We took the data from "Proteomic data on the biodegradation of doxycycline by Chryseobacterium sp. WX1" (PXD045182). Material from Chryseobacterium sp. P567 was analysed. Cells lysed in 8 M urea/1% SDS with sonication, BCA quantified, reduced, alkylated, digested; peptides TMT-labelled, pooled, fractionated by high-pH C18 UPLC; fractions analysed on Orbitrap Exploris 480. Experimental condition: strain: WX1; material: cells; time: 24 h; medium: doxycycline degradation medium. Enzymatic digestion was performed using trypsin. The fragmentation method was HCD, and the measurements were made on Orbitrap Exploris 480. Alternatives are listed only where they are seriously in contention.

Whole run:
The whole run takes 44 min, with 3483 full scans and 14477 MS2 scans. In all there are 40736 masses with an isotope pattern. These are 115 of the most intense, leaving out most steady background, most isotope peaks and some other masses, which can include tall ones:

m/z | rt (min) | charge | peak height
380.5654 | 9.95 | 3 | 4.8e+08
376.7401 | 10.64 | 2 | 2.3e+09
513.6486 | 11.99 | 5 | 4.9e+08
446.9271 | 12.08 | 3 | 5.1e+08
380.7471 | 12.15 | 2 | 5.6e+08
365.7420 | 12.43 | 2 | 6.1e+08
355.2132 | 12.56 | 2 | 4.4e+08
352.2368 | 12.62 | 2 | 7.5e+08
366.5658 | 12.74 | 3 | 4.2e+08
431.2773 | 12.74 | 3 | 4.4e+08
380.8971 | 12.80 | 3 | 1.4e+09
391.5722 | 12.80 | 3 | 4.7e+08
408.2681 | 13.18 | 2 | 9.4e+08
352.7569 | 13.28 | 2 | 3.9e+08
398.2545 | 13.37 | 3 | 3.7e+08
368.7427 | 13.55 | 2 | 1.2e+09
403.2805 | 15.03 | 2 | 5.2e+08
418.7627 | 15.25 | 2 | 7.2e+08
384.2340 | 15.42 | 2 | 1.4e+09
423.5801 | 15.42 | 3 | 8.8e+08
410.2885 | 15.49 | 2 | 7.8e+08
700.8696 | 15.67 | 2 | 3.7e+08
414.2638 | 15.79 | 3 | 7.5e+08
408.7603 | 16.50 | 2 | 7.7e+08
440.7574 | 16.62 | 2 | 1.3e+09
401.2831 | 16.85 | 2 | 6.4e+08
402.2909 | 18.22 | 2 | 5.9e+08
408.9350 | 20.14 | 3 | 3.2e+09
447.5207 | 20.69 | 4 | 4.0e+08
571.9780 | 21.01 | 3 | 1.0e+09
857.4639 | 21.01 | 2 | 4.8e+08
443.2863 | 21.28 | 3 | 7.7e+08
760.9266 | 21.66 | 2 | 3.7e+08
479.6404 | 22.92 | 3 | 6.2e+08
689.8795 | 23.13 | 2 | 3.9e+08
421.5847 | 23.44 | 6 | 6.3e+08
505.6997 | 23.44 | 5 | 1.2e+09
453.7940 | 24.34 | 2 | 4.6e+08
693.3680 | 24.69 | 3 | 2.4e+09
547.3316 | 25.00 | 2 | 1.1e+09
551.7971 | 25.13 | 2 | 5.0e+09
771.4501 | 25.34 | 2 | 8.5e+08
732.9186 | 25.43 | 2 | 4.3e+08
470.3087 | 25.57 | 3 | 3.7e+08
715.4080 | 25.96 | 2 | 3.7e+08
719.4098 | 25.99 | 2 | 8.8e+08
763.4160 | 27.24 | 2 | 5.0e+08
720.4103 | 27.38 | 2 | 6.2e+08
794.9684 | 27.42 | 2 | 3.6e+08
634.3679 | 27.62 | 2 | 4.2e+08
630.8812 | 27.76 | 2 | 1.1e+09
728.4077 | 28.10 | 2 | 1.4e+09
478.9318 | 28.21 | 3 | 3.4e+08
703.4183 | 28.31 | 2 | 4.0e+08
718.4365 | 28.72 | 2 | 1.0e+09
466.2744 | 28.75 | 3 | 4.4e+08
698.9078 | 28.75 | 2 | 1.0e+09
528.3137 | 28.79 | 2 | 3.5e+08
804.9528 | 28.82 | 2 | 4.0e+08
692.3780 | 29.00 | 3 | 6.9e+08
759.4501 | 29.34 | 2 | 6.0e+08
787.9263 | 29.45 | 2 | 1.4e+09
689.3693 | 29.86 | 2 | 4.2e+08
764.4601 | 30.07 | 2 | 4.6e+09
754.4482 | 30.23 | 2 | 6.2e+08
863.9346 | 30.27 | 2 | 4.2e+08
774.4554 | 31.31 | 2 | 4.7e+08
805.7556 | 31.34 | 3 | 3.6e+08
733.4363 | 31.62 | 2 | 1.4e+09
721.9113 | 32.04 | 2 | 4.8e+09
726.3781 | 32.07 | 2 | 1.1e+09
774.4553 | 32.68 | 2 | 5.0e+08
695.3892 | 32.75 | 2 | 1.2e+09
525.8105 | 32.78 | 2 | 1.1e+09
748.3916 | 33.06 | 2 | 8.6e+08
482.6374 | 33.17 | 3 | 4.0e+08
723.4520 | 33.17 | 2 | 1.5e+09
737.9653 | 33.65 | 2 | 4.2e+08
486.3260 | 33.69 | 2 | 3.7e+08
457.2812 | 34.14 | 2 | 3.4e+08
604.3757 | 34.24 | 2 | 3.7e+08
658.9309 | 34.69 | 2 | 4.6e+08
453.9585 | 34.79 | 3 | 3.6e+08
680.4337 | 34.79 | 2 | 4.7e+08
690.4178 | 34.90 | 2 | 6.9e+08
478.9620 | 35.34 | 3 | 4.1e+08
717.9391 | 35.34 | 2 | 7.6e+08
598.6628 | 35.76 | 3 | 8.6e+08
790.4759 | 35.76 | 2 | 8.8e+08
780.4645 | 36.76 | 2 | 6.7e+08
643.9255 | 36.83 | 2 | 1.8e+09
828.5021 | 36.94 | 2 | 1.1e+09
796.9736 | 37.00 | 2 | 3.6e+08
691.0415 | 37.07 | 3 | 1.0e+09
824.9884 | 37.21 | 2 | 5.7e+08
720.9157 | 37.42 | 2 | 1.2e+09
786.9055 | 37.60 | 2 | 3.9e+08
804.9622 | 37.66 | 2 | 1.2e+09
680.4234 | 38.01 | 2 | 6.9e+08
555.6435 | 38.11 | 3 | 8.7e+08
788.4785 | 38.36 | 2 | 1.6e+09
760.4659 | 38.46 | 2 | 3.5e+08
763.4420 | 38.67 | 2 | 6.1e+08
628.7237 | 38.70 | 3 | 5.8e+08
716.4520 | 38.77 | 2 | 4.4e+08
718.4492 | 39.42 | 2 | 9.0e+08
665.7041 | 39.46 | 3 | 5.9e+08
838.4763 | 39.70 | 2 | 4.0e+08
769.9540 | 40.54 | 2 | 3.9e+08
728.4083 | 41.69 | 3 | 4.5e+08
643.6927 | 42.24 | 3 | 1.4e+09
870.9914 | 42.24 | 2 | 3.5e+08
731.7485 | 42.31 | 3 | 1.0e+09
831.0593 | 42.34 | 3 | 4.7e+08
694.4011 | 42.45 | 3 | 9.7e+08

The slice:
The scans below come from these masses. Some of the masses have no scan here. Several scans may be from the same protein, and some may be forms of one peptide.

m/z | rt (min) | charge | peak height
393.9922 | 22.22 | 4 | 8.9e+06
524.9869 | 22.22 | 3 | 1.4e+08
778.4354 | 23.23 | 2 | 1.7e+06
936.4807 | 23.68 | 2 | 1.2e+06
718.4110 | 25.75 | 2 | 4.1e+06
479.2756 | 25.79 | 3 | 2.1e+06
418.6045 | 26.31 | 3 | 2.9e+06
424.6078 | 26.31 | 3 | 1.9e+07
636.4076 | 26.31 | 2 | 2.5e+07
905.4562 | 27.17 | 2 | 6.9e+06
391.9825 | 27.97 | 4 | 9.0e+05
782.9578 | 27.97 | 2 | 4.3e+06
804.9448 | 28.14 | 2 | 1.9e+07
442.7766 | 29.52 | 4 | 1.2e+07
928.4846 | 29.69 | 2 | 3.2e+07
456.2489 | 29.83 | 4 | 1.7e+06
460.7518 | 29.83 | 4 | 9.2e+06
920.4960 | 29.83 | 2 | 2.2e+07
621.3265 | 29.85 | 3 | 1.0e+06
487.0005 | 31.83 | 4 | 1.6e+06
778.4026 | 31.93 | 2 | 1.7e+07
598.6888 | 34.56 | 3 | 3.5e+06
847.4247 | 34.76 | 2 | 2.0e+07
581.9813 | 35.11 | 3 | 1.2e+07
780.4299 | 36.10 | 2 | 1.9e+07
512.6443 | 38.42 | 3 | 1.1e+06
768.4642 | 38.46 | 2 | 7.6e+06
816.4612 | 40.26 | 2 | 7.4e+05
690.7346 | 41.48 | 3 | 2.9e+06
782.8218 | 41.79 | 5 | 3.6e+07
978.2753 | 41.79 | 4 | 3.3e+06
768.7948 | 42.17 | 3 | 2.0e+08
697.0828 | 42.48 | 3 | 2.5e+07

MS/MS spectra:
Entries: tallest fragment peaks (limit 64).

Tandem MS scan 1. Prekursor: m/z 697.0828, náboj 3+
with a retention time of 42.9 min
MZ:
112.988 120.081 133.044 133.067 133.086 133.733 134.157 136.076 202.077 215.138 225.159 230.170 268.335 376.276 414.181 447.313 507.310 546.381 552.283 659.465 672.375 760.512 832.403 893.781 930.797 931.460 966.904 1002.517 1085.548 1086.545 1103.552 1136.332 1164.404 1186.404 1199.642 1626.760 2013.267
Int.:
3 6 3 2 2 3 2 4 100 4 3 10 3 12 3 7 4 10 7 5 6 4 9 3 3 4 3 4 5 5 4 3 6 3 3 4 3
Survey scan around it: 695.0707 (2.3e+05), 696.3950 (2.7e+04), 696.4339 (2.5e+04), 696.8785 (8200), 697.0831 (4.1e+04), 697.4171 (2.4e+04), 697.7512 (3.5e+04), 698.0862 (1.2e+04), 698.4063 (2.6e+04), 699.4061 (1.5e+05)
Candidate: (+229.16)-DEVVC(+57.02)VATILTLVAK(+229.16)
Chance of being right: 99%
From: a variant or close relative of Phenylacetic acid degradation bifunctional protein PaaZ (paaZ, A0A411DSJ9, Chryseobacterium indologenes)
Annotated peaks: 376.276 [y1]; 447.313 [y2]; 546.381 [y3]; 659.465 [y4]; 760.512 [y5]; 672.375 [b4]; 832.403 [b5]; 931.460 [b6]; 1002.517 [b7]; 1103.552 [b8]; 1085.548 [b8-H2O]; 133.044 [imm. C(cam)]; 230.170 [whole tag]; 1086.545 [b8-H2O 13C]

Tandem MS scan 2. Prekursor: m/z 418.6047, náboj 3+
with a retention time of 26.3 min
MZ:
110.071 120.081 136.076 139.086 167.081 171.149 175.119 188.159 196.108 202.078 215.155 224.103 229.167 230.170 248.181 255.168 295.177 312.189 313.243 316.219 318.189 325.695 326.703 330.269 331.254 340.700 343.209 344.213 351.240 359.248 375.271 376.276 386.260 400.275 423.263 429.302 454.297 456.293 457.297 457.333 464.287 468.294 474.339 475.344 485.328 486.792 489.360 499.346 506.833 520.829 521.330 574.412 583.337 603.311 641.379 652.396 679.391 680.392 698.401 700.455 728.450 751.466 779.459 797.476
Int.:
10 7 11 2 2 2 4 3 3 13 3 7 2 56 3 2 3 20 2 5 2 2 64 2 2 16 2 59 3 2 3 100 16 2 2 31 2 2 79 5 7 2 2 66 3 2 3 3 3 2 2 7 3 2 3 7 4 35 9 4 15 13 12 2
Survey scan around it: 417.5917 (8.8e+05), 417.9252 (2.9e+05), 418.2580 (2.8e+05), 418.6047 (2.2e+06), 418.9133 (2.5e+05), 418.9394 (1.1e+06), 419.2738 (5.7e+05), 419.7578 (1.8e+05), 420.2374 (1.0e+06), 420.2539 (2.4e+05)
Candidate: unidentified

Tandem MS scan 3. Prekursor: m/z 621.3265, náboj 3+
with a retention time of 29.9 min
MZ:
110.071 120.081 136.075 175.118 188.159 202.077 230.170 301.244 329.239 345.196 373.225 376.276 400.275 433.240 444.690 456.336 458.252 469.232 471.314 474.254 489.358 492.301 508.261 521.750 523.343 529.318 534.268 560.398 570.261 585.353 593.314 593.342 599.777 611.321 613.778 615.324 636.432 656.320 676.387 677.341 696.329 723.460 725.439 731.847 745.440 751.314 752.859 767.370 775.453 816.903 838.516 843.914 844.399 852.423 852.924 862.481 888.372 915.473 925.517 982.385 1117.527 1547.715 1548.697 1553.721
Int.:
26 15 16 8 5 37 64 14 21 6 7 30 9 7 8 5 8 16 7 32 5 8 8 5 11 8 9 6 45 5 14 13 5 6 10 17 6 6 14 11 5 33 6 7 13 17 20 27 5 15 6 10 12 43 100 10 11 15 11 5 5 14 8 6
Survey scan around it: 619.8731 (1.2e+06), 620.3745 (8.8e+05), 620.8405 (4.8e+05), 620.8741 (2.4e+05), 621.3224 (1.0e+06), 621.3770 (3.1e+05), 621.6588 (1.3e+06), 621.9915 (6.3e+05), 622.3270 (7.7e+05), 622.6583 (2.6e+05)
Candidate: not identified

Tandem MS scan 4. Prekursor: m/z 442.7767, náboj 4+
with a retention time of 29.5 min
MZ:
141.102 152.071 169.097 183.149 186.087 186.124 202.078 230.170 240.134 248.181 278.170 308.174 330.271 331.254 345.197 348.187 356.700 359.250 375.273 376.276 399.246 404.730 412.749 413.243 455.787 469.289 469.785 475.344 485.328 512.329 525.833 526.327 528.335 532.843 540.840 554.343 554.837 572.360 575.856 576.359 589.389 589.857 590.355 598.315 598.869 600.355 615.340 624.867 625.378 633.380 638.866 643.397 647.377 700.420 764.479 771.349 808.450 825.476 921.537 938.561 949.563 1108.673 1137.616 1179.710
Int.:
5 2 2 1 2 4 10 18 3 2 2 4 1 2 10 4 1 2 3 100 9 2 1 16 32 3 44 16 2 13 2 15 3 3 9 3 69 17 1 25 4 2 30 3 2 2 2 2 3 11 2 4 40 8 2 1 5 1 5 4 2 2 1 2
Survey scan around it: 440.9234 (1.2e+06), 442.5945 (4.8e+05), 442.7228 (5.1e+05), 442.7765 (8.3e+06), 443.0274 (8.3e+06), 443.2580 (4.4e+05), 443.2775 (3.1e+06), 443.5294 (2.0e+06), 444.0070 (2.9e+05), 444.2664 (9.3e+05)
Candidate: (+229.16)-DNRPLLIGANVK(+229.16)
Chance of being right: 99%
From: LD-carboxypeptidase (EU348_19180, A0A411DS46, Chryseobacterium indologenes)
Annotated peaks: 376.276 [y1]; 475.344 [y2]; 589.389 [y3]; 345.197 [b1]; 615.340 [b3]; 308.174 [b3++]; 356.700 [b4++]; 825.476 [b5]; 413.243 [b5++]; 938.561 [b6]; 469.785 [b6++]; 526.327 [b7++]; 1108.673 [b8]; 554.837 [b8++]; 1179.710 [b9]; 590.355 [b9++]; 647.377 [b10++]; 359.250 [y1-NH3]; 572.360 [y3-NH3]; 643.397 [y4-NH3]; 700.420 [y5-NH3]; 598.315 [b3-NH3]; 348.187 [b4-NH3++]; 808.450 [b5-NH3]; 404.730 [b5-NH3++]; 921.537 [b6-NH3]; 638.866 [b10-NH3++]; 186.087 [internal-AN]; 230.170 [whole tag]

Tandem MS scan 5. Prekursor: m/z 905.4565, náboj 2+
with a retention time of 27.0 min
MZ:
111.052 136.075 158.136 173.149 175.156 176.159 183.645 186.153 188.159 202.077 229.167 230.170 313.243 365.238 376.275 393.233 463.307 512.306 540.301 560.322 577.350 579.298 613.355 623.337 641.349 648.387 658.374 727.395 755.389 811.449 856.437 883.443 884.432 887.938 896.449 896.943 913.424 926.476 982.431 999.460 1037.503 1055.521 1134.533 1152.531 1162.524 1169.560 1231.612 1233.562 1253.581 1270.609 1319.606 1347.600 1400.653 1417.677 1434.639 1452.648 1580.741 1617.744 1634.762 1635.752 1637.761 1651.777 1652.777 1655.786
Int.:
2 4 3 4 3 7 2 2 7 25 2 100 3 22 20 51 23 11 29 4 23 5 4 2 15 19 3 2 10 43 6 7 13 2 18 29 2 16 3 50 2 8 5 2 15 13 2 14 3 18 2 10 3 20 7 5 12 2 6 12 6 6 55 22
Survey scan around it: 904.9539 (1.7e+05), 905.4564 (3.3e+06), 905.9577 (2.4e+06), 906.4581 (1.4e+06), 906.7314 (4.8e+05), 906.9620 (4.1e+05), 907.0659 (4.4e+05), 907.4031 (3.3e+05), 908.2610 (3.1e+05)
Candidate: (+229.16)-YFTNEDYANSK(+229.16)
Chance of being right: 99%
From: Tetratricopeptide repeat protein (EU348_01945, A0A411DI06, Chryseobacterium indologenes)
Annotated peaks: 376.275 [y1]; 463.307 [y2]; 577.350 [y3]; 648.387 [y4]; 811.449 [y5]; 926.476 [y6]; 1055.521 [y7]; 1169.560 [y8]; 1270.609 [y9]; 1417.677 [y10]; 393.233 [b1]; 540.301 [b2]; 641.349 [b3]; 755.389 [b4]; 884.432 [b5]; 999.460 [b6]; 1162.524 [b7]; 1233.562 [b8]; 1347.600 [b9]; 1434.639 [b10]; 560.322 [y3-NH3]; 1037.503 [y7-H2O]; 1152.531 [y8-NH3]; 1253.581 [y9-NH3]; 1400.653 [y10-NH3]; 623.337 [b3-H2O]; 982.431 [b6-NH3]; 365.238 [a1]; 512.306 [a2]; 613.355 [a3]; 727.395 [a4]; 856.437 [a5]; 1134.533 [a7]; 1319.606 [a9]; 896.449 [prec-H2O++]; 896.943 [prec-NH3++]; 136.075 [imm. Y]; 230.170 [whole tag]

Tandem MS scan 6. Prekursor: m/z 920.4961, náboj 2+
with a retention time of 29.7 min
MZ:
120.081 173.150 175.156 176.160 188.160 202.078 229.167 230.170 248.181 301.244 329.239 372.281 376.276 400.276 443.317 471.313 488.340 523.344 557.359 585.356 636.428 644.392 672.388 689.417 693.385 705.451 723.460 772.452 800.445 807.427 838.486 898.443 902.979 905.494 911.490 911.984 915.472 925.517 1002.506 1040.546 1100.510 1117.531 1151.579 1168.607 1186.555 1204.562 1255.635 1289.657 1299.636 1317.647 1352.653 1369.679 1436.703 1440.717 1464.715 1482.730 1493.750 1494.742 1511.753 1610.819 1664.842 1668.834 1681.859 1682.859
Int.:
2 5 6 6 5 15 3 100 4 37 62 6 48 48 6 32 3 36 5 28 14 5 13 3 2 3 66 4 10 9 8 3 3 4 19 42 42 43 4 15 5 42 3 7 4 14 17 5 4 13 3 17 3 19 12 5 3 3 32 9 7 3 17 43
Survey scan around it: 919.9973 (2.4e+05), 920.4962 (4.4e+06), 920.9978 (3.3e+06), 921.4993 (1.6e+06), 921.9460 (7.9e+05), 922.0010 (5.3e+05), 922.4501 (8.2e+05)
Candidate: (+229.16)-VAANSQDSDSLFK(+229.16)
Chance of being right: 99%
From: Tetratricopeptide repeat protein (EU348_01945, A0A411DI06, Chryseobacterium indologenes)
Annotated peaks: 376.276 [y1]; 523.344 [y2]; 636.428 [y3]; 723.460 [y4]; 838.486 [y5]; 925.517 [y6]; 1040.546 [y7]; 1168.607 [y8]; 1255.635 [y9]; 1369.679 [y10]; 1440.717 [y11]; 1511.753 [y12]; 329.239 [b1]; 400.276 [b2]; 471.313 [b3]; 585.356 [b4]; 672.388 [b5]; 800.445 [b6]; 915.472 [b7]; 1002.506 [b8]; 1117.531 [b9]; 1204.562 [b10]; 1317.647 [b11]; 1464.715 [b12]; 705.451 [y4-H2O]; 1151.579 [y8-NH3]; 1352.653 [y10-NH3]; 1493.750 [y12-H2O]; 898.443 [b7-NH3]; 1100.510 [b9-NH3]; 1186.555 [b10-H2O]; 1299.636 [b11-H2O]; 301.244 [a1]; 372.281 [a2]; 443.317 [a3]; 557.359 [a4]; 644.392 [a5]; 772.452 [a6]; 1289.657 [a11]; 911.490 [prec-H2O++]; 911.984 [prec-NH3++]; 120.081 [imm. F]; 230.170 [whole tag]; 1494.742 [y12-H2O 13C]

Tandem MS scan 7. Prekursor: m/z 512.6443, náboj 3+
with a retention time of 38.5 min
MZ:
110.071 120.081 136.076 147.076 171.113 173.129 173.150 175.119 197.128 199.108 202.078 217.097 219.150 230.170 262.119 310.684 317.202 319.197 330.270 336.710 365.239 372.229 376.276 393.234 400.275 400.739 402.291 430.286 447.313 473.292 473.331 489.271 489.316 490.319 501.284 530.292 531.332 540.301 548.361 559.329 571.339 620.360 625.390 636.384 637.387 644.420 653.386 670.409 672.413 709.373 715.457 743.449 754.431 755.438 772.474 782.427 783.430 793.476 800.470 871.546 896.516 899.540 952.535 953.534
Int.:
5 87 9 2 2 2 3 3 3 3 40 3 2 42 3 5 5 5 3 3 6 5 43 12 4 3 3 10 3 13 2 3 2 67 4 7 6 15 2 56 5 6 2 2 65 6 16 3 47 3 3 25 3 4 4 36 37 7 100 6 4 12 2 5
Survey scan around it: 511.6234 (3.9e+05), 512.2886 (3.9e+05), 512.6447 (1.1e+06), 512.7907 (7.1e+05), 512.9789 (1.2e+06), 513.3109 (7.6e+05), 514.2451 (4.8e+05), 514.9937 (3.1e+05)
Candidate: (+229.16)-SLELAGVFNK(+229.16)
Chance of being right: 99%
From: LD-carboxypeptidase (EU348_19180, A0A411DS46, Chryseobacterium indologenes)
Annotated peaks: 376.276 [y1]; 490.319 [y2]; 637.387 [y3]; 319.197 [y3++]; 793.476 [y5]; 317.202 [b1]; 430.286 [b2]; 559.329 [b3]; 672.413 [b4]; 743.449 [b5]; 800.470 [b6]; 899.540 [b7]; 473.292 [y2-NH3]; 620.360 [y3-NH3]; 310.684 [y3-NH3++]; 402.291 [a2]; 531.332 [a3]; 644.420 [a4]; 715.457 [a5]; 772.474 [a6]; 871.546 [a7]; 262.119 [internal-FN]; 120.081 [imm. F]; 230.170 [whole tag]

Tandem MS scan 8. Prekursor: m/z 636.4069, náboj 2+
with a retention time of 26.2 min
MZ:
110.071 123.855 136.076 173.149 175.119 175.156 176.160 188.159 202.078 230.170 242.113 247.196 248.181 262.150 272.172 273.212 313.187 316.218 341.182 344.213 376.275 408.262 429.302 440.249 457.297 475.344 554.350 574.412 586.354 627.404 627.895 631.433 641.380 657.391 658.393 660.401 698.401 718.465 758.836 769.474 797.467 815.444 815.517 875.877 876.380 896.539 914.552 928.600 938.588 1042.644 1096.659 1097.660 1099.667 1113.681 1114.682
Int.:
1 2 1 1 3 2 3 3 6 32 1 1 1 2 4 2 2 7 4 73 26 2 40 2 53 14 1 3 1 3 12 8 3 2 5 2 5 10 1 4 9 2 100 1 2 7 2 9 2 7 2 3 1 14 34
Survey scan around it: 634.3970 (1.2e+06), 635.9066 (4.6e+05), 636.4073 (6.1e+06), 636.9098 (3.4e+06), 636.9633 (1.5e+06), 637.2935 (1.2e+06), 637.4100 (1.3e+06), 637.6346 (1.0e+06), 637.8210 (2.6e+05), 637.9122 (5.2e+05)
Candidate: (+229.16)-NIPSGVVK(+229.16)
Chance of being right: 99%
From: Phenylacetic acid degradation bifunctional protein PaaZ (paaZ, A0A411DSJ9, Chryseobacterium indologenes)
Annotated peaks: 376.275 [y1]; 475.344 [y2]; 574.412 [y3]; 631.433 [y4]; 316.218 [y4++]; 718.465 [y5]; 815.517 [y6]; 408.262 [y6++]; 928.600 [y7]; 344.213 [b1]; 457.297 [b2]; 554.350 [b3]; 641.380 [b4]; 698.401 [b5]; 797.467 [b6]; 896.539 [b7]; 429.302 [a2]; 769.474 [a6]; 627.404 [prec-H2O++]; 627.895 [prec-NH3++]; 242.113 [internal-PSG]; 341.182 [internal-PSGV]; 440.249 [internal-PSGVV]; 230.170 [whole tag]

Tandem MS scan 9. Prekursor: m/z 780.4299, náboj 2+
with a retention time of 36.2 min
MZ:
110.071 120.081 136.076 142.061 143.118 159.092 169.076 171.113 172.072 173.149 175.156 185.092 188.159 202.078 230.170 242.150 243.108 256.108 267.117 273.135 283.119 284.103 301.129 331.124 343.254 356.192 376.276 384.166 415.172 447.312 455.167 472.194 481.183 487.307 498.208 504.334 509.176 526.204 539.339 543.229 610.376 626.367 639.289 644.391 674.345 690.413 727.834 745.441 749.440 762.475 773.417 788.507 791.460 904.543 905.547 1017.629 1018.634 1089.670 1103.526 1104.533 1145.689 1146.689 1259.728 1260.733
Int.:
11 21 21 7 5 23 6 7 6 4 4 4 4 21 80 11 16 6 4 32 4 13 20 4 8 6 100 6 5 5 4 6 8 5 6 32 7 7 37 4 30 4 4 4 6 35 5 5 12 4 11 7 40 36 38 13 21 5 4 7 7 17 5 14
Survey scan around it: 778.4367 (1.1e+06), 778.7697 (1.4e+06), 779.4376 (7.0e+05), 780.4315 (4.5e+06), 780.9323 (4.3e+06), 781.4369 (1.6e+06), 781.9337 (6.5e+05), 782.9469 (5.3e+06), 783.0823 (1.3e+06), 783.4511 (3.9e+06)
Candidate: NWNGAILTWQK(+229.16)
Chance of being right: 99%
From: Tetratricopeptide repeat protein (EU348_01945, A0A411DI06, Chryseobacterium indologenes)
Annotated peaks: 376.276 [y1]; 504.334 [y2]; 690.413 [y3]; 791.460 [y4]; 904.543 [y5]; 1017.629 [y6]; 1145.689 [y8]; 1259.728 [y9]; 301.129 [b2]; 415.172 [b3]; 472.194 [b4]; 543.229 [b5]; 487.307 [y2-NH3]; 283.119 [b2-H2O]; 284.103 [b2-NH3]; 455.167 [b4-NH3]; 526.204 [b5-NH3]; 639.289 [b6-NH3]; 273.135 [a2]; 172.072 [internal-NG]; 242.150 [internal-GAI]; 243.108 [internal-NGA]; 356.192 [internal-NGAI]; 159.092 [imm. W]; 230.170 [whole tag]; 905.547 [y5 13C]

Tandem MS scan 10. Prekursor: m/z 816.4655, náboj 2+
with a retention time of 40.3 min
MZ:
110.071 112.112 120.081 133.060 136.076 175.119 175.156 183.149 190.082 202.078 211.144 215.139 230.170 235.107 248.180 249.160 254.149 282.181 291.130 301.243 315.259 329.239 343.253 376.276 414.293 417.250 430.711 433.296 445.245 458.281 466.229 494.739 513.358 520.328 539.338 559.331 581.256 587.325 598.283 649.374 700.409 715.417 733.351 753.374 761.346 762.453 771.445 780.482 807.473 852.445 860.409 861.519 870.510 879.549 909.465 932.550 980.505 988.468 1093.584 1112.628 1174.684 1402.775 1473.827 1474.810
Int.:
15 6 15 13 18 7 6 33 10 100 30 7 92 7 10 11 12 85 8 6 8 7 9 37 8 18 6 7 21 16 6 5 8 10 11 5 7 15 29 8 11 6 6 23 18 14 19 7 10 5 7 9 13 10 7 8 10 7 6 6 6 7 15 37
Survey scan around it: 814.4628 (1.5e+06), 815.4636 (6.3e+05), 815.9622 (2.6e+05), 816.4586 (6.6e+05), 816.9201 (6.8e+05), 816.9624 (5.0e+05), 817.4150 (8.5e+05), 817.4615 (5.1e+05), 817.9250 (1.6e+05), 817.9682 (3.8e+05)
Candidate: (+229.16)-GFGFDVGAIYK(+229.16)
Chance of being right: 75%
From: Uncharacterized protein (EG352_18305, A0A1Z3W814, Chryseobacterium indologenes), if the peptide is right
Annotated peaks: 376.276 [y1]; 539.338 [y2]; 780.482 [y5]; 879.549 [y6]; 753.374 [b5]; 852.445 [b6]; 909.465 [b7]; 980.505 [b8]; 1093.584 [b9]; 120.081 [imm. F]; 136.076 [imm. Y]; 230.170 [whole tag]

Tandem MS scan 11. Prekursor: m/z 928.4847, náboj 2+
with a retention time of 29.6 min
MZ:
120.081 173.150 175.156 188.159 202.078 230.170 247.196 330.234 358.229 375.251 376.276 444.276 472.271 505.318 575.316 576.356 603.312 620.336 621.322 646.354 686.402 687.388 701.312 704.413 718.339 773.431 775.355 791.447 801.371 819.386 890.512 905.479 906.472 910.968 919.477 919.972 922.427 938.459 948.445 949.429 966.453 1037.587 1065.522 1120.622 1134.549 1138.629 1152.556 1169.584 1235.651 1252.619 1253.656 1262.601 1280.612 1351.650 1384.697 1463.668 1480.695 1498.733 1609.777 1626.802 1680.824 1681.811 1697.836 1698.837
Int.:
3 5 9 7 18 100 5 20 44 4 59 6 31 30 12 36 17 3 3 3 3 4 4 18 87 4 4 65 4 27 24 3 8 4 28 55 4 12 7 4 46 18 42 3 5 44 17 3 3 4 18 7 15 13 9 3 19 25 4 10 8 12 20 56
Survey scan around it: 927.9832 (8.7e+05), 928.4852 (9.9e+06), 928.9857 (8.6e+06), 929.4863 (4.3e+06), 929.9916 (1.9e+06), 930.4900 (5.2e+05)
Candidate: (+229.16)-QNMDTFVSQAEK(+229.16)
Chance of being right: 99%
From: a variant or close relative of Tetratricopeptide repeat protein (EU348_01945, A0A411DI06, Chryseobacterium indologenes)
Annotated peaks: 376.276 [y1]; 505.318 [y2]; 576.356 [y3]; 704.413 [y4]; 791.447 [y5]; 890.512 [y6]; 1037.587 [y7]; 1138.629 [y8]; 1253.656 [y9]; 1384.697 [y10]; 1498.733 [y11]; 358.229 [b1]; 472.271 [b2]; 603.312 [b3]; 718.339 [b4]; 819.386 [b5]; 966.453 [b6]; 1065.522 [b7]; 1152.556 [b8]; 1280.612 [b9]; 1351.650 [b10]; 1480.695 [b11]; 686.402 [y4-H2O]; 687.388 [y4-NH3]; 773.431 [y5-H2O]; 1120.622 [y8-H2O]; 1235.651 [y9-H2O]; 701.312 [b4-NH3]; 801.371 [b5-H2O]; 948.445 [b6-H2O]; 949.429 [b6-NH3]; 1134.549 [b8-H2O]; 1262.601 [b9-H2O]; 1463.668 [b11-NH3]; 330.234 [a1]; 444.276 [a2]; 575.316 [a3]; 938.459 [a6]; 1252.619 [a9]; 919.477 [prec-H2O++]; 919.972 [prec-NH3++]; 120.081 [imm. F]; 230.170 [whole tag]

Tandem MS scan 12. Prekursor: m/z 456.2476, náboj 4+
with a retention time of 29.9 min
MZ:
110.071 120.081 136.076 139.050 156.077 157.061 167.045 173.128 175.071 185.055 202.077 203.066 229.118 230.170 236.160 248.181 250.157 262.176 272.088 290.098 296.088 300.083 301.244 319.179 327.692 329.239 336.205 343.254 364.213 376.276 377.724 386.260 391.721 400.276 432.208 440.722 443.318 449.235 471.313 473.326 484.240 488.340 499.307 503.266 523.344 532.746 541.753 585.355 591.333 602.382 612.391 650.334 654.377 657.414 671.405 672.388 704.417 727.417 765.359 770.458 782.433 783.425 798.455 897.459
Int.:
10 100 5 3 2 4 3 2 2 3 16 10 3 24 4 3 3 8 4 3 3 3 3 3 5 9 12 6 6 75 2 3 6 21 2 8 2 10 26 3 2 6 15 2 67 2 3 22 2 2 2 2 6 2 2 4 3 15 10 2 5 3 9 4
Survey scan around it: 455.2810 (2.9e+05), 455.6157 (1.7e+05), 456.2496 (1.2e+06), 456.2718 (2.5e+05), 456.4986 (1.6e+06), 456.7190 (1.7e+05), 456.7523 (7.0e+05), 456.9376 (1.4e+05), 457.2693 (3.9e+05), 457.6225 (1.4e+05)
Relative to scan 6, this peptide measures about 18.02 Da lighter. The peaks in common include scan 6's b1, b2, b3, b4, y1 and y2. Moved by the same mass: that scan's b5 to 654.377, b6 to 782.433, b7 to 897.459.
Candidate: (+229.16)-VAANS(-18.01)QDSDSLFK(+229.16)
Chance of being right: 75%
Other contenders: (+229.16)-VAANSQD(-18.01)SDSLFK(+229.16) (10%)
From: Tetratricopeptide repeat protein (EU348_01945, A0A411DI06, Chryseobacterium indologenes)
Annotated peaks, assuming the first: 376.276 [y1]; 523.344 [y2]; 262.176 [y2++]; 329.239 [b1]; 400.276 [b2]; 471.313 [b3]; 585.355 [b4]; 654.377 [b5]; 782.433 [b6]; 897.459 [b7]; 301.244 [a1]; 443.318 [a3]; 175.071 [internal-DS-CO]; 185.055 [internal-DS-H2O]; 203.066 [internal-DS]; 272.088 [internal-SDS-H2O]; 290.098 [internal-SDS]; 120.081 [imm. F]; 230.170 [whole tag]

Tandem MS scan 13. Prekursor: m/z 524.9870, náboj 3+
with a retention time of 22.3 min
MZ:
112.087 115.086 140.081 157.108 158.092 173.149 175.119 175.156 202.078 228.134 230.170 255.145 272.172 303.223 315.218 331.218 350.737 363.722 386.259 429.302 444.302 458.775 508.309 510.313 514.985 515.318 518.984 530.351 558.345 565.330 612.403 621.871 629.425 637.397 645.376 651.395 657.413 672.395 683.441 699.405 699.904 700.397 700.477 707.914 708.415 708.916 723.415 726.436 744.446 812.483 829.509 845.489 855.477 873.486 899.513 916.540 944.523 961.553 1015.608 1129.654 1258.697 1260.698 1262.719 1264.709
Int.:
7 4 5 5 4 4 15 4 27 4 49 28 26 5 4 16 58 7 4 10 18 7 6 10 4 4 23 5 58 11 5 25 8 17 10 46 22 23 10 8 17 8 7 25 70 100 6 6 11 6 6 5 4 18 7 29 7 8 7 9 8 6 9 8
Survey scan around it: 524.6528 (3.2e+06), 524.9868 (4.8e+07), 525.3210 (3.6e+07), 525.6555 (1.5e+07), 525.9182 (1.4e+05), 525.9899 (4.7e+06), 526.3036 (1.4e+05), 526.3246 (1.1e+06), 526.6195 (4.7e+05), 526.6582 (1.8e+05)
Candidate: (+229.16)-TLNVSEAK(+229.16)PR
Chance of being right: 99%
From: RNA-binding protein (EU348_21585, A0A411DTJ1, Chryseobacterium indologenes)
Annotated peaks: 175.119 [y1]; 272.172 [y2]; 629.425 [y3]; 315.218 [y3++]; 350.737 [y4++]; 829.509 [y5]; 916.540 [y6]; 458.775 [y6++]; 1015.608 [y7]; 508.309 [y7++]; 1129.654 [y8]; 565.330 [y8++]; 621.871 [y9++]; 331.218 [b1]; 444.302 [b2]; 558.345 [b3]; 657.413 [b4]; 744.446 [b5]; 873.486 [b6]; 944.523 [b7]; 651.395 [b8++]; 157.108 [y1-H2O]; 158.092 [y1-NH3]; 255.145 [y2-NH3]; 612.403 [y3-NH3]; 683.441 [y4-NH3]; 812.483 [y5-NH3]; 899.513 [y6-NH3]; 726.436 [b5-H2O]; 855.477 [b6-H2O]; 303.223 [a1]; 530.351 [a3]; 845.489 [a6]; 518.984 [prec-H2O+++]; 228.134 [internal-LN]; 429.302 [internal-AK(+229.16)]; 645.376 [internal-SEAK(+229.16)]; 112.087 [imm. R-NH3]; 230.170 [whole tag]

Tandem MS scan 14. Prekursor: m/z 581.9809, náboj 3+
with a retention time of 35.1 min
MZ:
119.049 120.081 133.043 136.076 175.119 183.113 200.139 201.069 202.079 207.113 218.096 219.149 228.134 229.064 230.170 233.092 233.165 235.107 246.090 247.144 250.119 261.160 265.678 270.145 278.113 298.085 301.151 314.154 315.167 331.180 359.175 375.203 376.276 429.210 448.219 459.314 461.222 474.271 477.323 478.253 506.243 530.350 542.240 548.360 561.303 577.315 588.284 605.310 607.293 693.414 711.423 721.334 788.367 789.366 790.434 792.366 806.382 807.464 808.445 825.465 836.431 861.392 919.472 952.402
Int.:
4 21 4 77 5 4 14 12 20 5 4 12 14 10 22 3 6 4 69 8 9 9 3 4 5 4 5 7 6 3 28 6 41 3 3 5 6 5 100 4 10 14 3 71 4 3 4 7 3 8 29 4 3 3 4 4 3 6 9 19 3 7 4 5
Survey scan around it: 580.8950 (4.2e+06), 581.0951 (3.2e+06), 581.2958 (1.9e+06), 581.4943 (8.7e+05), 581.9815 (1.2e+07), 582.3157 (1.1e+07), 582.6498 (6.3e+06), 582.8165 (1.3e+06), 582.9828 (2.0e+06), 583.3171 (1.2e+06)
Candidate: MNIFVSNINYATK(+229.16)
Chance of being right: 99%
From: RNA-binding protein (EU348_21585, A0A411DTJ1, Chryseobacterium indologenes)
Annotated peaks: 376.276 [y1]; 477.323 [y2]; 548.360 [y3]; 711.423 [y4]; 825.465 [y5]; 246.090 [b2]; 359.175 [b3]; 506.243 [b4]; 605.310 [b5]; 806.382 [b7]; 919.472 [b8]; 459.314 [y2-H2O]; 530.350 [y3-H2O]; 265.678 [y3-H2O++]; 693.414 [y4-H2O]; 808.445 [y5-NH3]; 229.064 [b2-NH3]; 588.284 [b5-NH3]; 789.366 [b7-NH3]; 218.096 [a2]; 331.180 [a3]; 577.315 [a5]; 200.139 [internal-NI-CO]; 207.113 [internal-YA-CO]; 219.149 [internal-FV-CO]; 228.134 [internal-NI]; 233.165 [internal-IF-CO]; 235.107 [internal-YA]; 247.144 [internal-FV]; 250.119 [internal-NY-CO]; 261.160 [internal-IF]; 278.113 [internal-NY]; 301.151 [internal-VSN]; 315.167 [internal-SNI]; 375.203 [internal-NIF]; 429.210 [internal-SNIN]; 448.219 [internal-FVSN]; 474.271 [internal-NIFV]; 120.081 [imm. F]; 136.076 [imm. Y]; 230.170 [whole tag]

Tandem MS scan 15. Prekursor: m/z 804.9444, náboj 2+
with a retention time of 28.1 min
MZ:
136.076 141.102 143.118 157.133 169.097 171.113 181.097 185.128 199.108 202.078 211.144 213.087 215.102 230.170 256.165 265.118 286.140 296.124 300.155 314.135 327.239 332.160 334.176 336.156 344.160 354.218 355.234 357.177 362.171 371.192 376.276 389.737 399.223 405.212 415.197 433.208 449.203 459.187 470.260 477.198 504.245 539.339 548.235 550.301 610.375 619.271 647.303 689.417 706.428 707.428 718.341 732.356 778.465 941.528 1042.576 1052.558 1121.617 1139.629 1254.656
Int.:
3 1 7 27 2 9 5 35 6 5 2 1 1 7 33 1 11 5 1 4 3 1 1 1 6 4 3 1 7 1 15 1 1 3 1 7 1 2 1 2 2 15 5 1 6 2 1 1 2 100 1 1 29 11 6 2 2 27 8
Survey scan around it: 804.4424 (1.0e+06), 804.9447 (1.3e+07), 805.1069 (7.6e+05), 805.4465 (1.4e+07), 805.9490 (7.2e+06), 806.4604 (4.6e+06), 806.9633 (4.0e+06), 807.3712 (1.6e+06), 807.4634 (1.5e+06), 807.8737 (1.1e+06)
Candidate: AIAVDPTYAPAYK(+229.16)
Chance of being right: 99%
From: Tetratricopeptide repeat protein (EU348_01945, A0A411DI06, Chryseobacterium indologenes)
Annotated peaks: 376.276 [y1]; 539.339 [y2]; 610.375 [y3]; 707.428 [y4]; 778.465 [y5]; 941.528 [y6]; 1042.576 [y7]; 1139.629 [y8]; 1254.656 [y9]; 185.128 [b2]; 256.165 [b3]; 355.234 [b4]; 470.260 [b5]; 689.417 [y4-H2O]; 1121.617 [y8-H2O]; 157.133 [a2]; 327.239 [a4]; 141.102 [internal-AP-CO]; 143.118 [internal-AV-CO]; 169.097 [internal-AP]; 171.113 [internal-AV]; 181.097 [internal-PT-H2O]; 199.108 [internal-PT]; 213.087 [internal-DP]; 215.102 [internal-VD]; 265.118 [internal-TY]; 286.140 [internal-AVD]; 296.124 [internal-DPT-H2O]; 314.135 [internal-DPT]; 332.160 [internal-YAP]; 336.156 [internal-TYA]; 344.160 [internal-PTY-H2O]; 362.171 [internal-PTY]; 399.223 [internal-IAVD]; 433.208 [internal-PTYA]; 477.198 [internal-DPTY]; 136.076 [imm. Y]; 230.170 [whole tag]

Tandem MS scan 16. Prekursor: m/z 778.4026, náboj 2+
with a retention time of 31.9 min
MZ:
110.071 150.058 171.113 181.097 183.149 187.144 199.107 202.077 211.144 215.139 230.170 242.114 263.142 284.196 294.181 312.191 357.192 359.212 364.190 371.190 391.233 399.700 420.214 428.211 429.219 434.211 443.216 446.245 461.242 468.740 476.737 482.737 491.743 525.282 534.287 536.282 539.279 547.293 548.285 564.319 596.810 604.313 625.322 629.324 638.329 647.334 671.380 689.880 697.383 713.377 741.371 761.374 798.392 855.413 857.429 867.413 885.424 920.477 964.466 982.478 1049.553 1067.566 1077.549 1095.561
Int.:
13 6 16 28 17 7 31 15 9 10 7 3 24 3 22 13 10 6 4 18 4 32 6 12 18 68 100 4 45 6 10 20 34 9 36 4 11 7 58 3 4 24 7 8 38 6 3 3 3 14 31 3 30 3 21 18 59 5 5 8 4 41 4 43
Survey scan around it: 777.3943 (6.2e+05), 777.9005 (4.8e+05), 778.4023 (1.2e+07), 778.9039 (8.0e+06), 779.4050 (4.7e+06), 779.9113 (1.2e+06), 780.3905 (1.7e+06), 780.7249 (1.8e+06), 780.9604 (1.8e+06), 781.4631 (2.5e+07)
Candidate: (+229.16)-ESTGHGSPLPTLM
Chance of being right: 99%
From: Phenylacetic acid degradation bifunctional protein PaaZ (paaZ, A0A411DSJ9, Chryseobacterium indologenes)
Annotated peaks: 150.058 [y1]; 263.142 [y2]; 364.190 [y3]; 461.242 [y4]; 671.380 [y6]; 359.212 [b1]; 446.245 [b2]; 547.293 [b3]; 604.313 [b4]; 741.371 [b5]; 798.392 [b6]; 399.700 [b6++]; 885.424 [b7]; 443.216 [b7++]; 982.478 [b8]; 491.743 [b8++]; 1095.561 [b9]; 548.285 [b9++]; 596.810 [b10++]; 647.334 [b11++]; 867.413 [b7-H2O]; 434.211 [b7-H2O++]; 964.466 [b8-H2O]; 482.737 [b8-H2O++]; 1077.549 [b9-H2O]; 539.279 [b9-H2O++]; 638.329 [b11-H2O++]; 713.377 [a5]; 857.429 [a7]; 1067.566 [a9]; 171.113 [internal-PT-CO]; 181.097 [internal-PT-H2O]; 183.149 [internal-PL-CO]; 187.144 [internal-TL-CO]; 199.107 [internal-PT]; 211.144 [internal-PL]; 215.139 [internal-TL]; 242.114 [internal-GSP]; 294.181 [internal-LPT-H2O]; 312.191 [internal-LPT]; 110.071 [imm. H]; 230.170 [whole tag]

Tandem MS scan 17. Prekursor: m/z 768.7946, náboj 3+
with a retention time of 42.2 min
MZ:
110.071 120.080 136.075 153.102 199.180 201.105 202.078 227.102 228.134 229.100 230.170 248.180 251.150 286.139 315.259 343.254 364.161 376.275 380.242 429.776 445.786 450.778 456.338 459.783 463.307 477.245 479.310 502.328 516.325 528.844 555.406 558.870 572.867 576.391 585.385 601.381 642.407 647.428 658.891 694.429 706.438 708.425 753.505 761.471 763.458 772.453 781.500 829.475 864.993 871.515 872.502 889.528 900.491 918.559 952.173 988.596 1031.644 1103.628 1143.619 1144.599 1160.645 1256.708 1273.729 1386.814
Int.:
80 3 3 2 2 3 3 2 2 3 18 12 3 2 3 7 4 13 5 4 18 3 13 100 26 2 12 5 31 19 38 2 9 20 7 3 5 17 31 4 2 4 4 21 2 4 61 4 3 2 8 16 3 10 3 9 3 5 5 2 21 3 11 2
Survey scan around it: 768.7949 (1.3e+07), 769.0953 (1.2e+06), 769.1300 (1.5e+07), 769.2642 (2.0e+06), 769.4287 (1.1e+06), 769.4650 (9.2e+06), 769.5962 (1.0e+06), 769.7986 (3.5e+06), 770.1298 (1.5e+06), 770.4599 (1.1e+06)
Candidate: (+229.16)-IIVPEHLIGDVQNALSK(+229.16)
Chance of being right: 99%
From: Phenylacetic acid degradation bifunctional protein PaaZ (paaZ, A0A411DSJ9, Chryseobacterium indologenes)
Annotated peaks: 376.275 [y1]; 463.307 [y2]; 576.391 [y3]; 647.428 [y4]; 761.471 [y5]; 889.528 [y6]; 988.596 [y7]; 1103.628 [y8]; 1160.645 [y9]; 1273.729 [y10]; 1386.814 [y11]; 343.254 [b1]; 456.338 [b2]; 555.406 [b3]; 781.500 [b5]; 918.559 [b6]; 459.783 [b6++]; 1031.644 [b7]; 516.325 [b7++]; 572.867 [b8++]; 601.381 [b9++]; 658.891 [b10++]; 708.425 [b11++]; 772.453 [b12++]; 829.475 [b13++]; 864.993 [b14++]; 871.515 [y6-H2O]; 872.502 [y6-NH3]; 1143.619 [y9-NH3]; 1256.708 [y10-NH3]; 450.778 [b6-H2O++]; 315.259 [a1]; 753.505 [a5]; 227.102 [internal-PE]; 228.134 [internal-VQ]; 251.150 [internal-HL]; 286.139 [internal-IGD]; 364.161 [internal-PEH]; 477.245 [internal-PEHL]; 110.071 [imm. H]; 230.170 [whole tag]

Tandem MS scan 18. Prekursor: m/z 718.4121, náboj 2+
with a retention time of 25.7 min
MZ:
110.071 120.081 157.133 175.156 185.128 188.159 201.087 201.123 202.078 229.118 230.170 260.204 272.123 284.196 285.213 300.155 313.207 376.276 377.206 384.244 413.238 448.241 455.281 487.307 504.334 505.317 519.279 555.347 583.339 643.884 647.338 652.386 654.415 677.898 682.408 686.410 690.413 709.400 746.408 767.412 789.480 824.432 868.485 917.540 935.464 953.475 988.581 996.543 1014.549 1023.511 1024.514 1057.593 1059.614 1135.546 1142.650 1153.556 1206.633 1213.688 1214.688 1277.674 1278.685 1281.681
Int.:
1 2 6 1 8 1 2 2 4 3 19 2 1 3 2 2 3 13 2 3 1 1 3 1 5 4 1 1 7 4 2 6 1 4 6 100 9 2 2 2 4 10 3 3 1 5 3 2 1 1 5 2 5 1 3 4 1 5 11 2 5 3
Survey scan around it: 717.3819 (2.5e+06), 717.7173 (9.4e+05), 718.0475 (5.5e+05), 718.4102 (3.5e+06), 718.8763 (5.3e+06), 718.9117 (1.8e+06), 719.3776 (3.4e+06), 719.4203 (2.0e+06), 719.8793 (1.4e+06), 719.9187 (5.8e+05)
Candidate: (+229.16)-M(+15.99)AAQVWQK(+229.16)
Chance of being right: 99%
From: Tetratricopeptide repeat protein (EU348_01945, A0A411DI06, Chryseobacterium indologenes)
Annotated peaks: 376.276 [y1]; 504.334 [y2]; 690.413 [y3]; 789.480 [y4]; 917.540 [y5]; 988.581 [y6]; 1059.614 [y7]; 377.206 [b1]; 448.241 [b2]; 519.279 [b3]; 647.338 [b4]; 746.408 [b5]; 487.307 [y2-NH3]; 384.244 [b2-CH4SO]; 455.281 [b3-CH4SO]; 583.339 [b4-CH4SO]; 682.408 [b5-CH4SO]; 868.485 [b6-CH4SO]; 996.543 [b7-CH4SO]; 686.410 [prec-CH4SO++]; 709.400 [prec-H2O++]; 230.170 [whole tag]

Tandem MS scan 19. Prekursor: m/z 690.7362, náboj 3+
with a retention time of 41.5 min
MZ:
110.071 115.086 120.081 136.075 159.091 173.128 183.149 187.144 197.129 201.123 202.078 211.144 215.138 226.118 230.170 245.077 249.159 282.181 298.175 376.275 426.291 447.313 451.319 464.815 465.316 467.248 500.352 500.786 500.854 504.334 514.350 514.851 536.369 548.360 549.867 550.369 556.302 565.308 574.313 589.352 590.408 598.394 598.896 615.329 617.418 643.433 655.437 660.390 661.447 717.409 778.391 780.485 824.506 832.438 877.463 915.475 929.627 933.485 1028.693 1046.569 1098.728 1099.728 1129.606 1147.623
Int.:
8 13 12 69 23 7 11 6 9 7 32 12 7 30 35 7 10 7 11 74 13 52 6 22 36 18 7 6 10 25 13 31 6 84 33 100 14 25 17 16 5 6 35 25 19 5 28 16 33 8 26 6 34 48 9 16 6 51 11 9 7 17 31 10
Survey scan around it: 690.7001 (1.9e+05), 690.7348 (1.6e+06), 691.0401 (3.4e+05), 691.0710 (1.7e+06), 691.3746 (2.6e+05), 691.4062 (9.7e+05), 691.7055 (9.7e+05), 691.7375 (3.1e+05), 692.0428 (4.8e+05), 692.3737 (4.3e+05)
Candidate: (+229.16)-PVYAGDTITVYLTAK(+229.16)
Chance of being right: 99%
From: Phenylacetic acid degradation bifunctional protein PaaZ (paaZ, A0A411DSJ9, Chryseobacterium indologenes)
Annotated peaks: 376.275 [y1]; 447.313 [y2]; 548.360 [y3]; 661.447 [y4]; 824.506 [y5]; 426.291 [b2]; 589.352 [b3]; 660.390 [b4]; 717.409 [b5]; 832.438 [b6]; 933.485 [b7]; 1046.569 [b8]; 1147.623 [b9]; 643.433 [y4-H2O]; 915.475 [b7-H2O]; 1129.606 [b9-H2O]; 173.128 [internal-TV-CO]; 187.144 [internal-TI-CO]; 197.129 [internal-TI-H2O]; 201.123 [internal-TV]; 215.138 [internal-TI]; 136.075 [imm. Y]; 230.170 [whole tag]

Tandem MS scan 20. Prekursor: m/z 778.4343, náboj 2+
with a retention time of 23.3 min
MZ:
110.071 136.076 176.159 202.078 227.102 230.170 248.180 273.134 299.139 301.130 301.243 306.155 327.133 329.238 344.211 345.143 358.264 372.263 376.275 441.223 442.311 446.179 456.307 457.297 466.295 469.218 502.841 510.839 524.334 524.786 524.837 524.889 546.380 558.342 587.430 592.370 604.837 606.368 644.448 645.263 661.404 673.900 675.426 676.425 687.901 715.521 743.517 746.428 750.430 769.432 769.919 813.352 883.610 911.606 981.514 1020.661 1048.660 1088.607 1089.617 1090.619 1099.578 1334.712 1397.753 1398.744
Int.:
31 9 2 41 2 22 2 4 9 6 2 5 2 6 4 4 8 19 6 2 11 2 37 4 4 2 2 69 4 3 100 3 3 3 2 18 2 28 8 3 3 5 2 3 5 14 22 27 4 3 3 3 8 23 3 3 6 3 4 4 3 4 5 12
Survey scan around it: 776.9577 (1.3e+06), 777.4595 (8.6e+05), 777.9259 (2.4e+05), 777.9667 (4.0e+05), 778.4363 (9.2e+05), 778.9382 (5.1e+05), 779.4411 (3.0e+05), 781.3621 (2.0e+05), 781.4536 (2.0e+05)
Candidate: (+229.16)-K(+229.16)GVPAHYYY
Chance of being right: 98%
From: Tetratricopeptide repeat protein (EU348_01945, A0A411DI06, Chryseobacterium indologenes)
Annotated peaks: 345.143 [y2]; 645.263 [y4]; 813.352 [y6]; 587.430 [b1]; 644.448 [b2]; 743.517 [b3]; 911.606 [b5]; 456.307 [b5++]; 1048.660 [b6]; 524.837 [b6++]; 606.368 [b7++]; 687.901 [b8++]; 327.133 [y2-H2O]; 715.521 [a3]; 883.610 [a5]; 769.432 [prec-H2O++]; 769.919 [prec-NH3++]; 273.134 [internal-HY-CO]; 301.130 [internal-HY]; 306.155 [internal-PAH]; 469.218 [internal-PAHY]; 110.071 [imm. H]; 136.076 [imm. Y]; 230.170 [whole tag]

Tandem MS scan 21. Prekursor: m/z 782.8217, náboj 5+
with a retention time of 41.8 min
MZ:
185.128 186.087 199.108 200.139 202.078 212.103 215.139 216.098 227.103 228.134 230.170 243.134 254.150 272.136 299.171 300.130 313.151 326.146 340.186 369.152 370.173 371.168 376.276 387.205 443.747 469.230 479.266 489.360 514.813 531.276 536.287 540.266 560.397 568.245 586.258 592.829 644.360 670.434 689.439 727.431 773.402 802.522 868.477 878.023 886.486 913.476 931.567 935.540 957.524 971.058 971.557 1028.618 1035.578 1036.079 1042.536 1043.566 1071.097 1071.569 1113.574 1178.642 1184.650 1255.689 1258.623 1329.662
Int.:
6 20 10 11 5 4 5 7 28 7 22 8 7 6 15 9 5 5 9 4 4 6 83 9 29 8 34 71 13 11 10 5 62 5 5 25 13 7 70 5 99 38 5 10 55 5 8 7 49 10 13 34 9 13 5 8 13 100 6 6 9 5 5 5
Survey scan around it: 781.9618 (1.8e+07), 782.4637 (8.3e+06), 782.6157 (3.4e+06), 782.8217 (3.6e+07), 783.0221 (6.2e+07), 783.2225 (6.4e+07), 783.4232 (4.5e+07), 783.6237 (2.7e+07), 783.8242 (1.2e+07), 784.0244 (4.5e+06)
Candidate: (+229.16)-WDLELANIAGGGGASQAEADK(+229.16)GPTNPEIEALK(+229.16)
Chance of being right: 99%
From: Tetratricopeptide repeat protein (EU348_01945, A0A411DI06, Chryseobacterium indologenes)
Annotated peaks: 376.276 [y1]; 489.360 [y2]; 560.397 [y3]; 689.439 [y4]; 802.522 [y5]; 931.567 [y6]; 1028.618 [y7]; 514.813 [y7++]; 878.023 [y12++]; 935.540 [y13++]; 971.058 [y14++]; 1035.578 [y15++]; 1071.097 [y16++]; 1178.642 [y18++]; 531.276 [b2]; 644.360 [b3]; 773.402 [b4]; 886.486 [b5]; 957.524 [b6]; 1071.569 [b7]; 1184.650 [b8]; 1255.689 [b9]; 868.477 [b5-H2O]; 1043.566 [a7]; 185.128 [internal-LA]; 186.087 [internal-AN]; 199.108 [internal-PT]; 200.139 [internal-NI-CO]; 212.103 [internal-NP]; 215.139 [internal-LE-CO]; 216.098 [internal-SQ]; 227.103 [internal-PE]; 228.134 [internal-NI]; 243.134 [internal-LE]; 299.171 [internal-LAN]; 313.151 [internal-PTN]; 340.186 [internal-PEI]; 370.173 [internal-GPTN]; 469.230 [internal-PEIE]; 540.266 [internal-PEIEA]; 230.170 [whole tag]; 971.557 [y14++ 13C]; 1036.079 [y15++ 13C]

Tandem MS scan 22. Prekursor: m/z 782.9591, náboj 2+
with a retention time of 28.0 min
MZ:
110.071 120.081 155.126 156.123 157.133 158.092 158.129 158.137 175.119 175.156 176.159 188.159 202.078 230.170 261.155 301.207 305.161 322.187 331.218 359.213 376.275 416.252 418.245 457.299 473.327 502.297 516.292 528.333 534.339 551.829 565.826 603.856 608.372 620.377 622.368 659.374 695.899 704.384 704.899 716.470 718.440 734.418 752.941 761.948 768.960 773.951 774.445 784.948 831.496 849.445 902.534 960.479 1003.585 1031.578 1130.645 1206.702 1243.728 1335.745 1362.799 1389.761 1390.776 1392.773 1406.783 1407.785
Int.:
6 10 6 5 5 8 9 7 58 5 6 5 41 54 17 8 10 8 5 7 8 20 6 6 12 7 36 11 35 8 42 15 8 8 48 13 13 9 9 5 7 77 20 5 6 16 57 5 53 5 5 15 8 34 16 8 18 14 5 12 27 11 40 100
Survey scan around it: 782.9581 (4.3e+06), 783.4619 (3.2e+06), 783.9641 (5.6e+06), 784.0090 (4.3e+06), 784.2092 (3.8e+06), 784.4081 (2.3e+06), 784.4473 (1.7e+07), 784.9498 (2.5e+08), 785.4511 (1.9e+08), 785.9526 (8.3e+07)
Candidate: (+229.16)-EK(+229.16)DAEVLFR
Chance of being right: 99%
From: Tetratricopeptide repeat protein (EU348_01945, A0A411DI06, Chryseobacterium indologenes)
Annotated peaks: 175.119 [y1]; 322.187 [y2]; 534.339 [y4]; 734.418 [y6]; 849.445 [y7]; 1206.702 [y8]; 603.856 [y8++]; 359.213 [b1]; 716.470 [b2]; 831.496 [b3]; 902.534 [b4]; 1031.578 [b5]; 516.292 [b5++]; 1130.645 [b6]; 565.826 [b6++]; 1243.728 [b7]; 622.368 [b7++]; 695.899 [b8++]; 158.092 [y1-NH3]; 305.161 [y2-NH3]; 418.245 [y3-NH3]; 331.218 [a1]; 1003.585 [a5]; 773.951 [prec-H2O++]; 774.445 [prec-NH3++]; 120.081 [imm. F]; 230.170 [whole tag]

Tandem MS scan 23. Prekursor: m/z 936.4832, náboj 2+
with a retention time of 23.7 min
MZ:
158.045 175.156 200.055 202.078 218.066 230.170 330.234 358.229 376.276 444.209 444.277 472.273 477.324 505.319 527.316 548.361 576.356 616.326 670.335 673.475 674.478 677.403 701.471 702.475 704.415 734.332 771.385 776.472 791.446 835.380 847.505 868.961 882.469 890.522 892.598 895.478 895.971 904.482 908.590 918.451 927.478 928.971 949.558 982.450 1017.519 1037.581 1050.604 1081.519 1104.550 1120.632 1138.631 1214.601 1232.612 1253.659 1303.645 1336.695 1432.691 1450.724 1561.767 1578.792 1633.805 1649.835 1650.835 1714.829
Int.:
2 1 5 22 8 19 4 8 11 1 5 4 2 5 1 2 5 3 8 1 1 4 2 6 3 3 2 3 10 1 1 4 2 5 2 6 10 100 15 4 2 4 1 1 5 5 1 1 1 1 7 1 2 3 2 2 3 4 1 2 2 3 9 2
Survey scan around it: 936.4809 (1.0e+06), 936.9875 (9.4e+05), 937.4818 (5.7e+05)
Relative to scan 11, this peptide measures about 16.00 Da heavier. The peaks in common include that scan's y2, y3, y4, y5, y6, y7, y8 and y9. Shifted by that mass: that scan's b4 to 734.332, b5 to 835.380, b6 to 982.450, b7 to 1081.519.
Candidate: (+229.16)-QNM(+15.99)DTFVSQAEK(+229.16)
Chance of being right: 99%
From: a variant or close relative of Tetratricopeptide repeat protein (EU348_01945, A0A411DI06, Chryseobacterium indologenes)
Annotated peaks: 376.276 [y1]; 505.319 [y2]; 576.356 [y3]; 704.415 [y4]; 791.446 [y5]; 890.522 [y6]; 1037.581 [y7]; 1138.631 [y8]; 1253.659 [y9]; 358.229 [b1]; 472.273 [b2]; 734.332 [b4]; 835.380 [b5]; 982.450 [b6]; 1081.519 [b7]; 1336.695 [y10-CH4SO]; 670.335 [b4-CH4SO]; 771.385 [b5-CH4SO]; 918.451 [b6-CH4SO]; 1017.519 [b7-CH4SO]; 1104.550 [b8-CH4SO]; 1232.612 [b9-CH4SO]; 1303.645 [b10-CH4SO]; 1432.691 [b11-CH4SO]; 330.234 [a1]; 444.277 [a2]; 904.482 [prec-CH4SO++]; 927.478 [prec-H2O++]; 230.170 [whole tag]

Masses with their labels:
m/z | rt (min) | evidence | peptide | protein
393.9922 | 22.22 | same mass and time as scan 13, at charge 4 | (+229.16)-TLNVSEAK(+229.16)PR | RNA-binding protein (A0A411DTJ1)
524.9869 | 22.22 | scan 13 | (+229.16)-TLNVSEAK(+229.16)PR | RNA-binding protein (A0A411DTJ1)
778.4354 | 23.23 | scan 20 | (+229.16)-K(+229.16)GVPAHYYY | Tetratricopeptide repeat protein (A0A411DI06)
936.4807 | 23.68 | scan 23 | (+229.16)-QNM(+15.99)DTFVSQAEK(+229.16) | a variant or close relative of Tetratricopeptide repeat protein (A0A411DI06)
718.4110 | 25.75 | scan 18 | (+229.16)-M(+15.99)AAQVWQK(+229.16) | Tetratricopeptide repeat protein (A0A411DI06)
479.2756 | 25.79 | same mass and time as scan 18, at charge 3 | (+229.16)-M(+15.99)AAQVWQK(+229.16) | Tetratricopeptide repeat protein (A0A411DI06)
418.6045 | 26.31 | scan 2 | unknown | -
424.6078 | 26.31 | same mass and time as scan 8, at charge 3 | (+229.16)-NIPSGVVK(+229.16) | paaZ
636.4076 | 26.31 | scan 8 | (+229.16)-NIPSGVVK(+229.16) | paaZ
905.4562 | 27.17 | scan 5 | (+229.16)-YFTNEDYANSK(+229.16) | Tetratricopeptide repeat protein (A0A411DI06)
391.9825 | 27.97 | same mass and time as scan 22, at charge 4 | (+229.16)-EK(+229.16)DAEVLFR | Tetratricopeptide repeat protein (A0A411DI06)
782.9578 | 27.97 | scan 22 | (+229.16)-EK(+229.16)DAEVLFR | Tetratricopeptide repeat protein (A0A411DI06)
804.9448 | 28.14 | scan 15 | AIAVDPTYAPAYK(+229.16) | Tetratricopeptide repeat protein (A0A411DI06)
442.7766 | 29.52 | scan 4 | (+229.16)-DNRPLLIGANVK(+229.16) | LD-carboxypeptidase (A0A411DS46)
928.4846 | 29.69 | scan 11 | (+229.16)-QNMDTFVSQAEK(+229.16) | a variant or close relative of Tetratricopeptide repeat protein (A0A411DI06)
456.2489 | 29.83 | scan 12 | (+229.16)-VAANS(-18.01)QDSDSLFK(+229.16) (site uncertain) | Tetratricopeptide repeat protein (A0A411DI06)
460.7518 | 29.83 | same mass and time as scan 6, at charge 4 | (+229.16)-VAANSQDSDSLFK(+229.16) | Tetratricopeptide repeat protein (A0A411DI06)
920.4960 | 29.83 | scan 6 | (+229.16)-VAANSQDSDSLFK(+229.16) | Tetratricopeptide repeat protein (A0A411DI06)
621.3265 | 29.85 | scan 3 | unknown | -
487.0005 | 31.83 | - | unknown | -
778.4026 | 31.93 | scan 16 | (+229.16)-ESTGHGSPLPTLM | paaZ
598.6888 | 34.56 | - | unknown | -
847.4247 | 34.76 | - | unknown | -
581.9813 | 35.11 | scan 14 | MNIFVSNINYATK(+229.16) | RNA-binding protein (A0A411DTJ1)
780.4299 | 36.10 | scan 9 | NWNGAILTWQK(+229.16) | Tetratricopeptide repeat protein (A0A411DI06)
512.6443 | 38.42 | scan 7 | (+229.16)-SLELAGVFNK(+229.16) | LD-carboxypeptidase (A0A411DS46)
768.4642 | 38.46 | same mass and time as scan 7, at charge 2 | (+229.16)-SLELAGVFNK(+229.16) | LD-carboxypeptidase (A0A411DS46)
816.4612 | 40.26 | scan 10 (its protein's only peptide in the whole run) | (+229.16)-GFGFDVGAIYK(+229.16) (uncertain) | Uncharacterized protein (A0A1Z3W814), if the peptide is right (rests on one peptide)
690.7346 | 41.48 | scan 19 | (+229.16)-PVYAGDTITVYLTAK(+229.16) | paaZ
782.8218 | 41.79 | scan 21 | (+229.16)-WDLELANIAGGGGASQAEADK(+229.16)GPTNPEIEALK(+229.16) | Tetratricopeptide repeat protein (A0A411DI06)
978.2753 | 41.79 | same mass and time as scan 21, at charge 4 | (+229.16)-WDLELANIAGGGGASQAEADK(+229.16)GPTNPEIEALK(+229.16) | Tetratricopeptide repeat protein (A0A411DI06)
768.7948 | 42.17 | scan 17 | (+229.16)-IIVPEHLIGDVQNALSK(+229.16) | paaZ
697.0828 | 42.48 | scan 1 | (+229.16)-DEVVC(+57.02)VATILTLVAK(+229.16) | a variant or close relative of paaZ

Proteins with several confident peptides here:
- Scans 1, 8, 16, 17 and 19: 5 peptides of Phenylacetic acid degradation bifunctional protein PaaZ (paaZ, A0A411DSJ9, Chryseobacterium indologenes) or of its close relatives.
- Scans 4 and 7: 2 peptides of LD-carboxypeptidase (EU348_19180, A0A411DS46, Chryseobacterium indologenes). These scans cover residues 223-232 and 287-298 of its 309 residues.
- Scans 5, 6, 9, 11, 12, 15, 18, 20, 21, 22 and 23: 9 peptides of Tetratricopeptide repeat protein (EU348_01945, A0A411DI06, Chryseobacterium indologenes) or of its close relatives.
- Scans 13 and 14: 2 peptides of RNA-binding protein (EU348_21585, A0A411DTJ1, Chryseobacterium indologenes). These scans cover residues 1-13 and 70-79 of its 116 residues.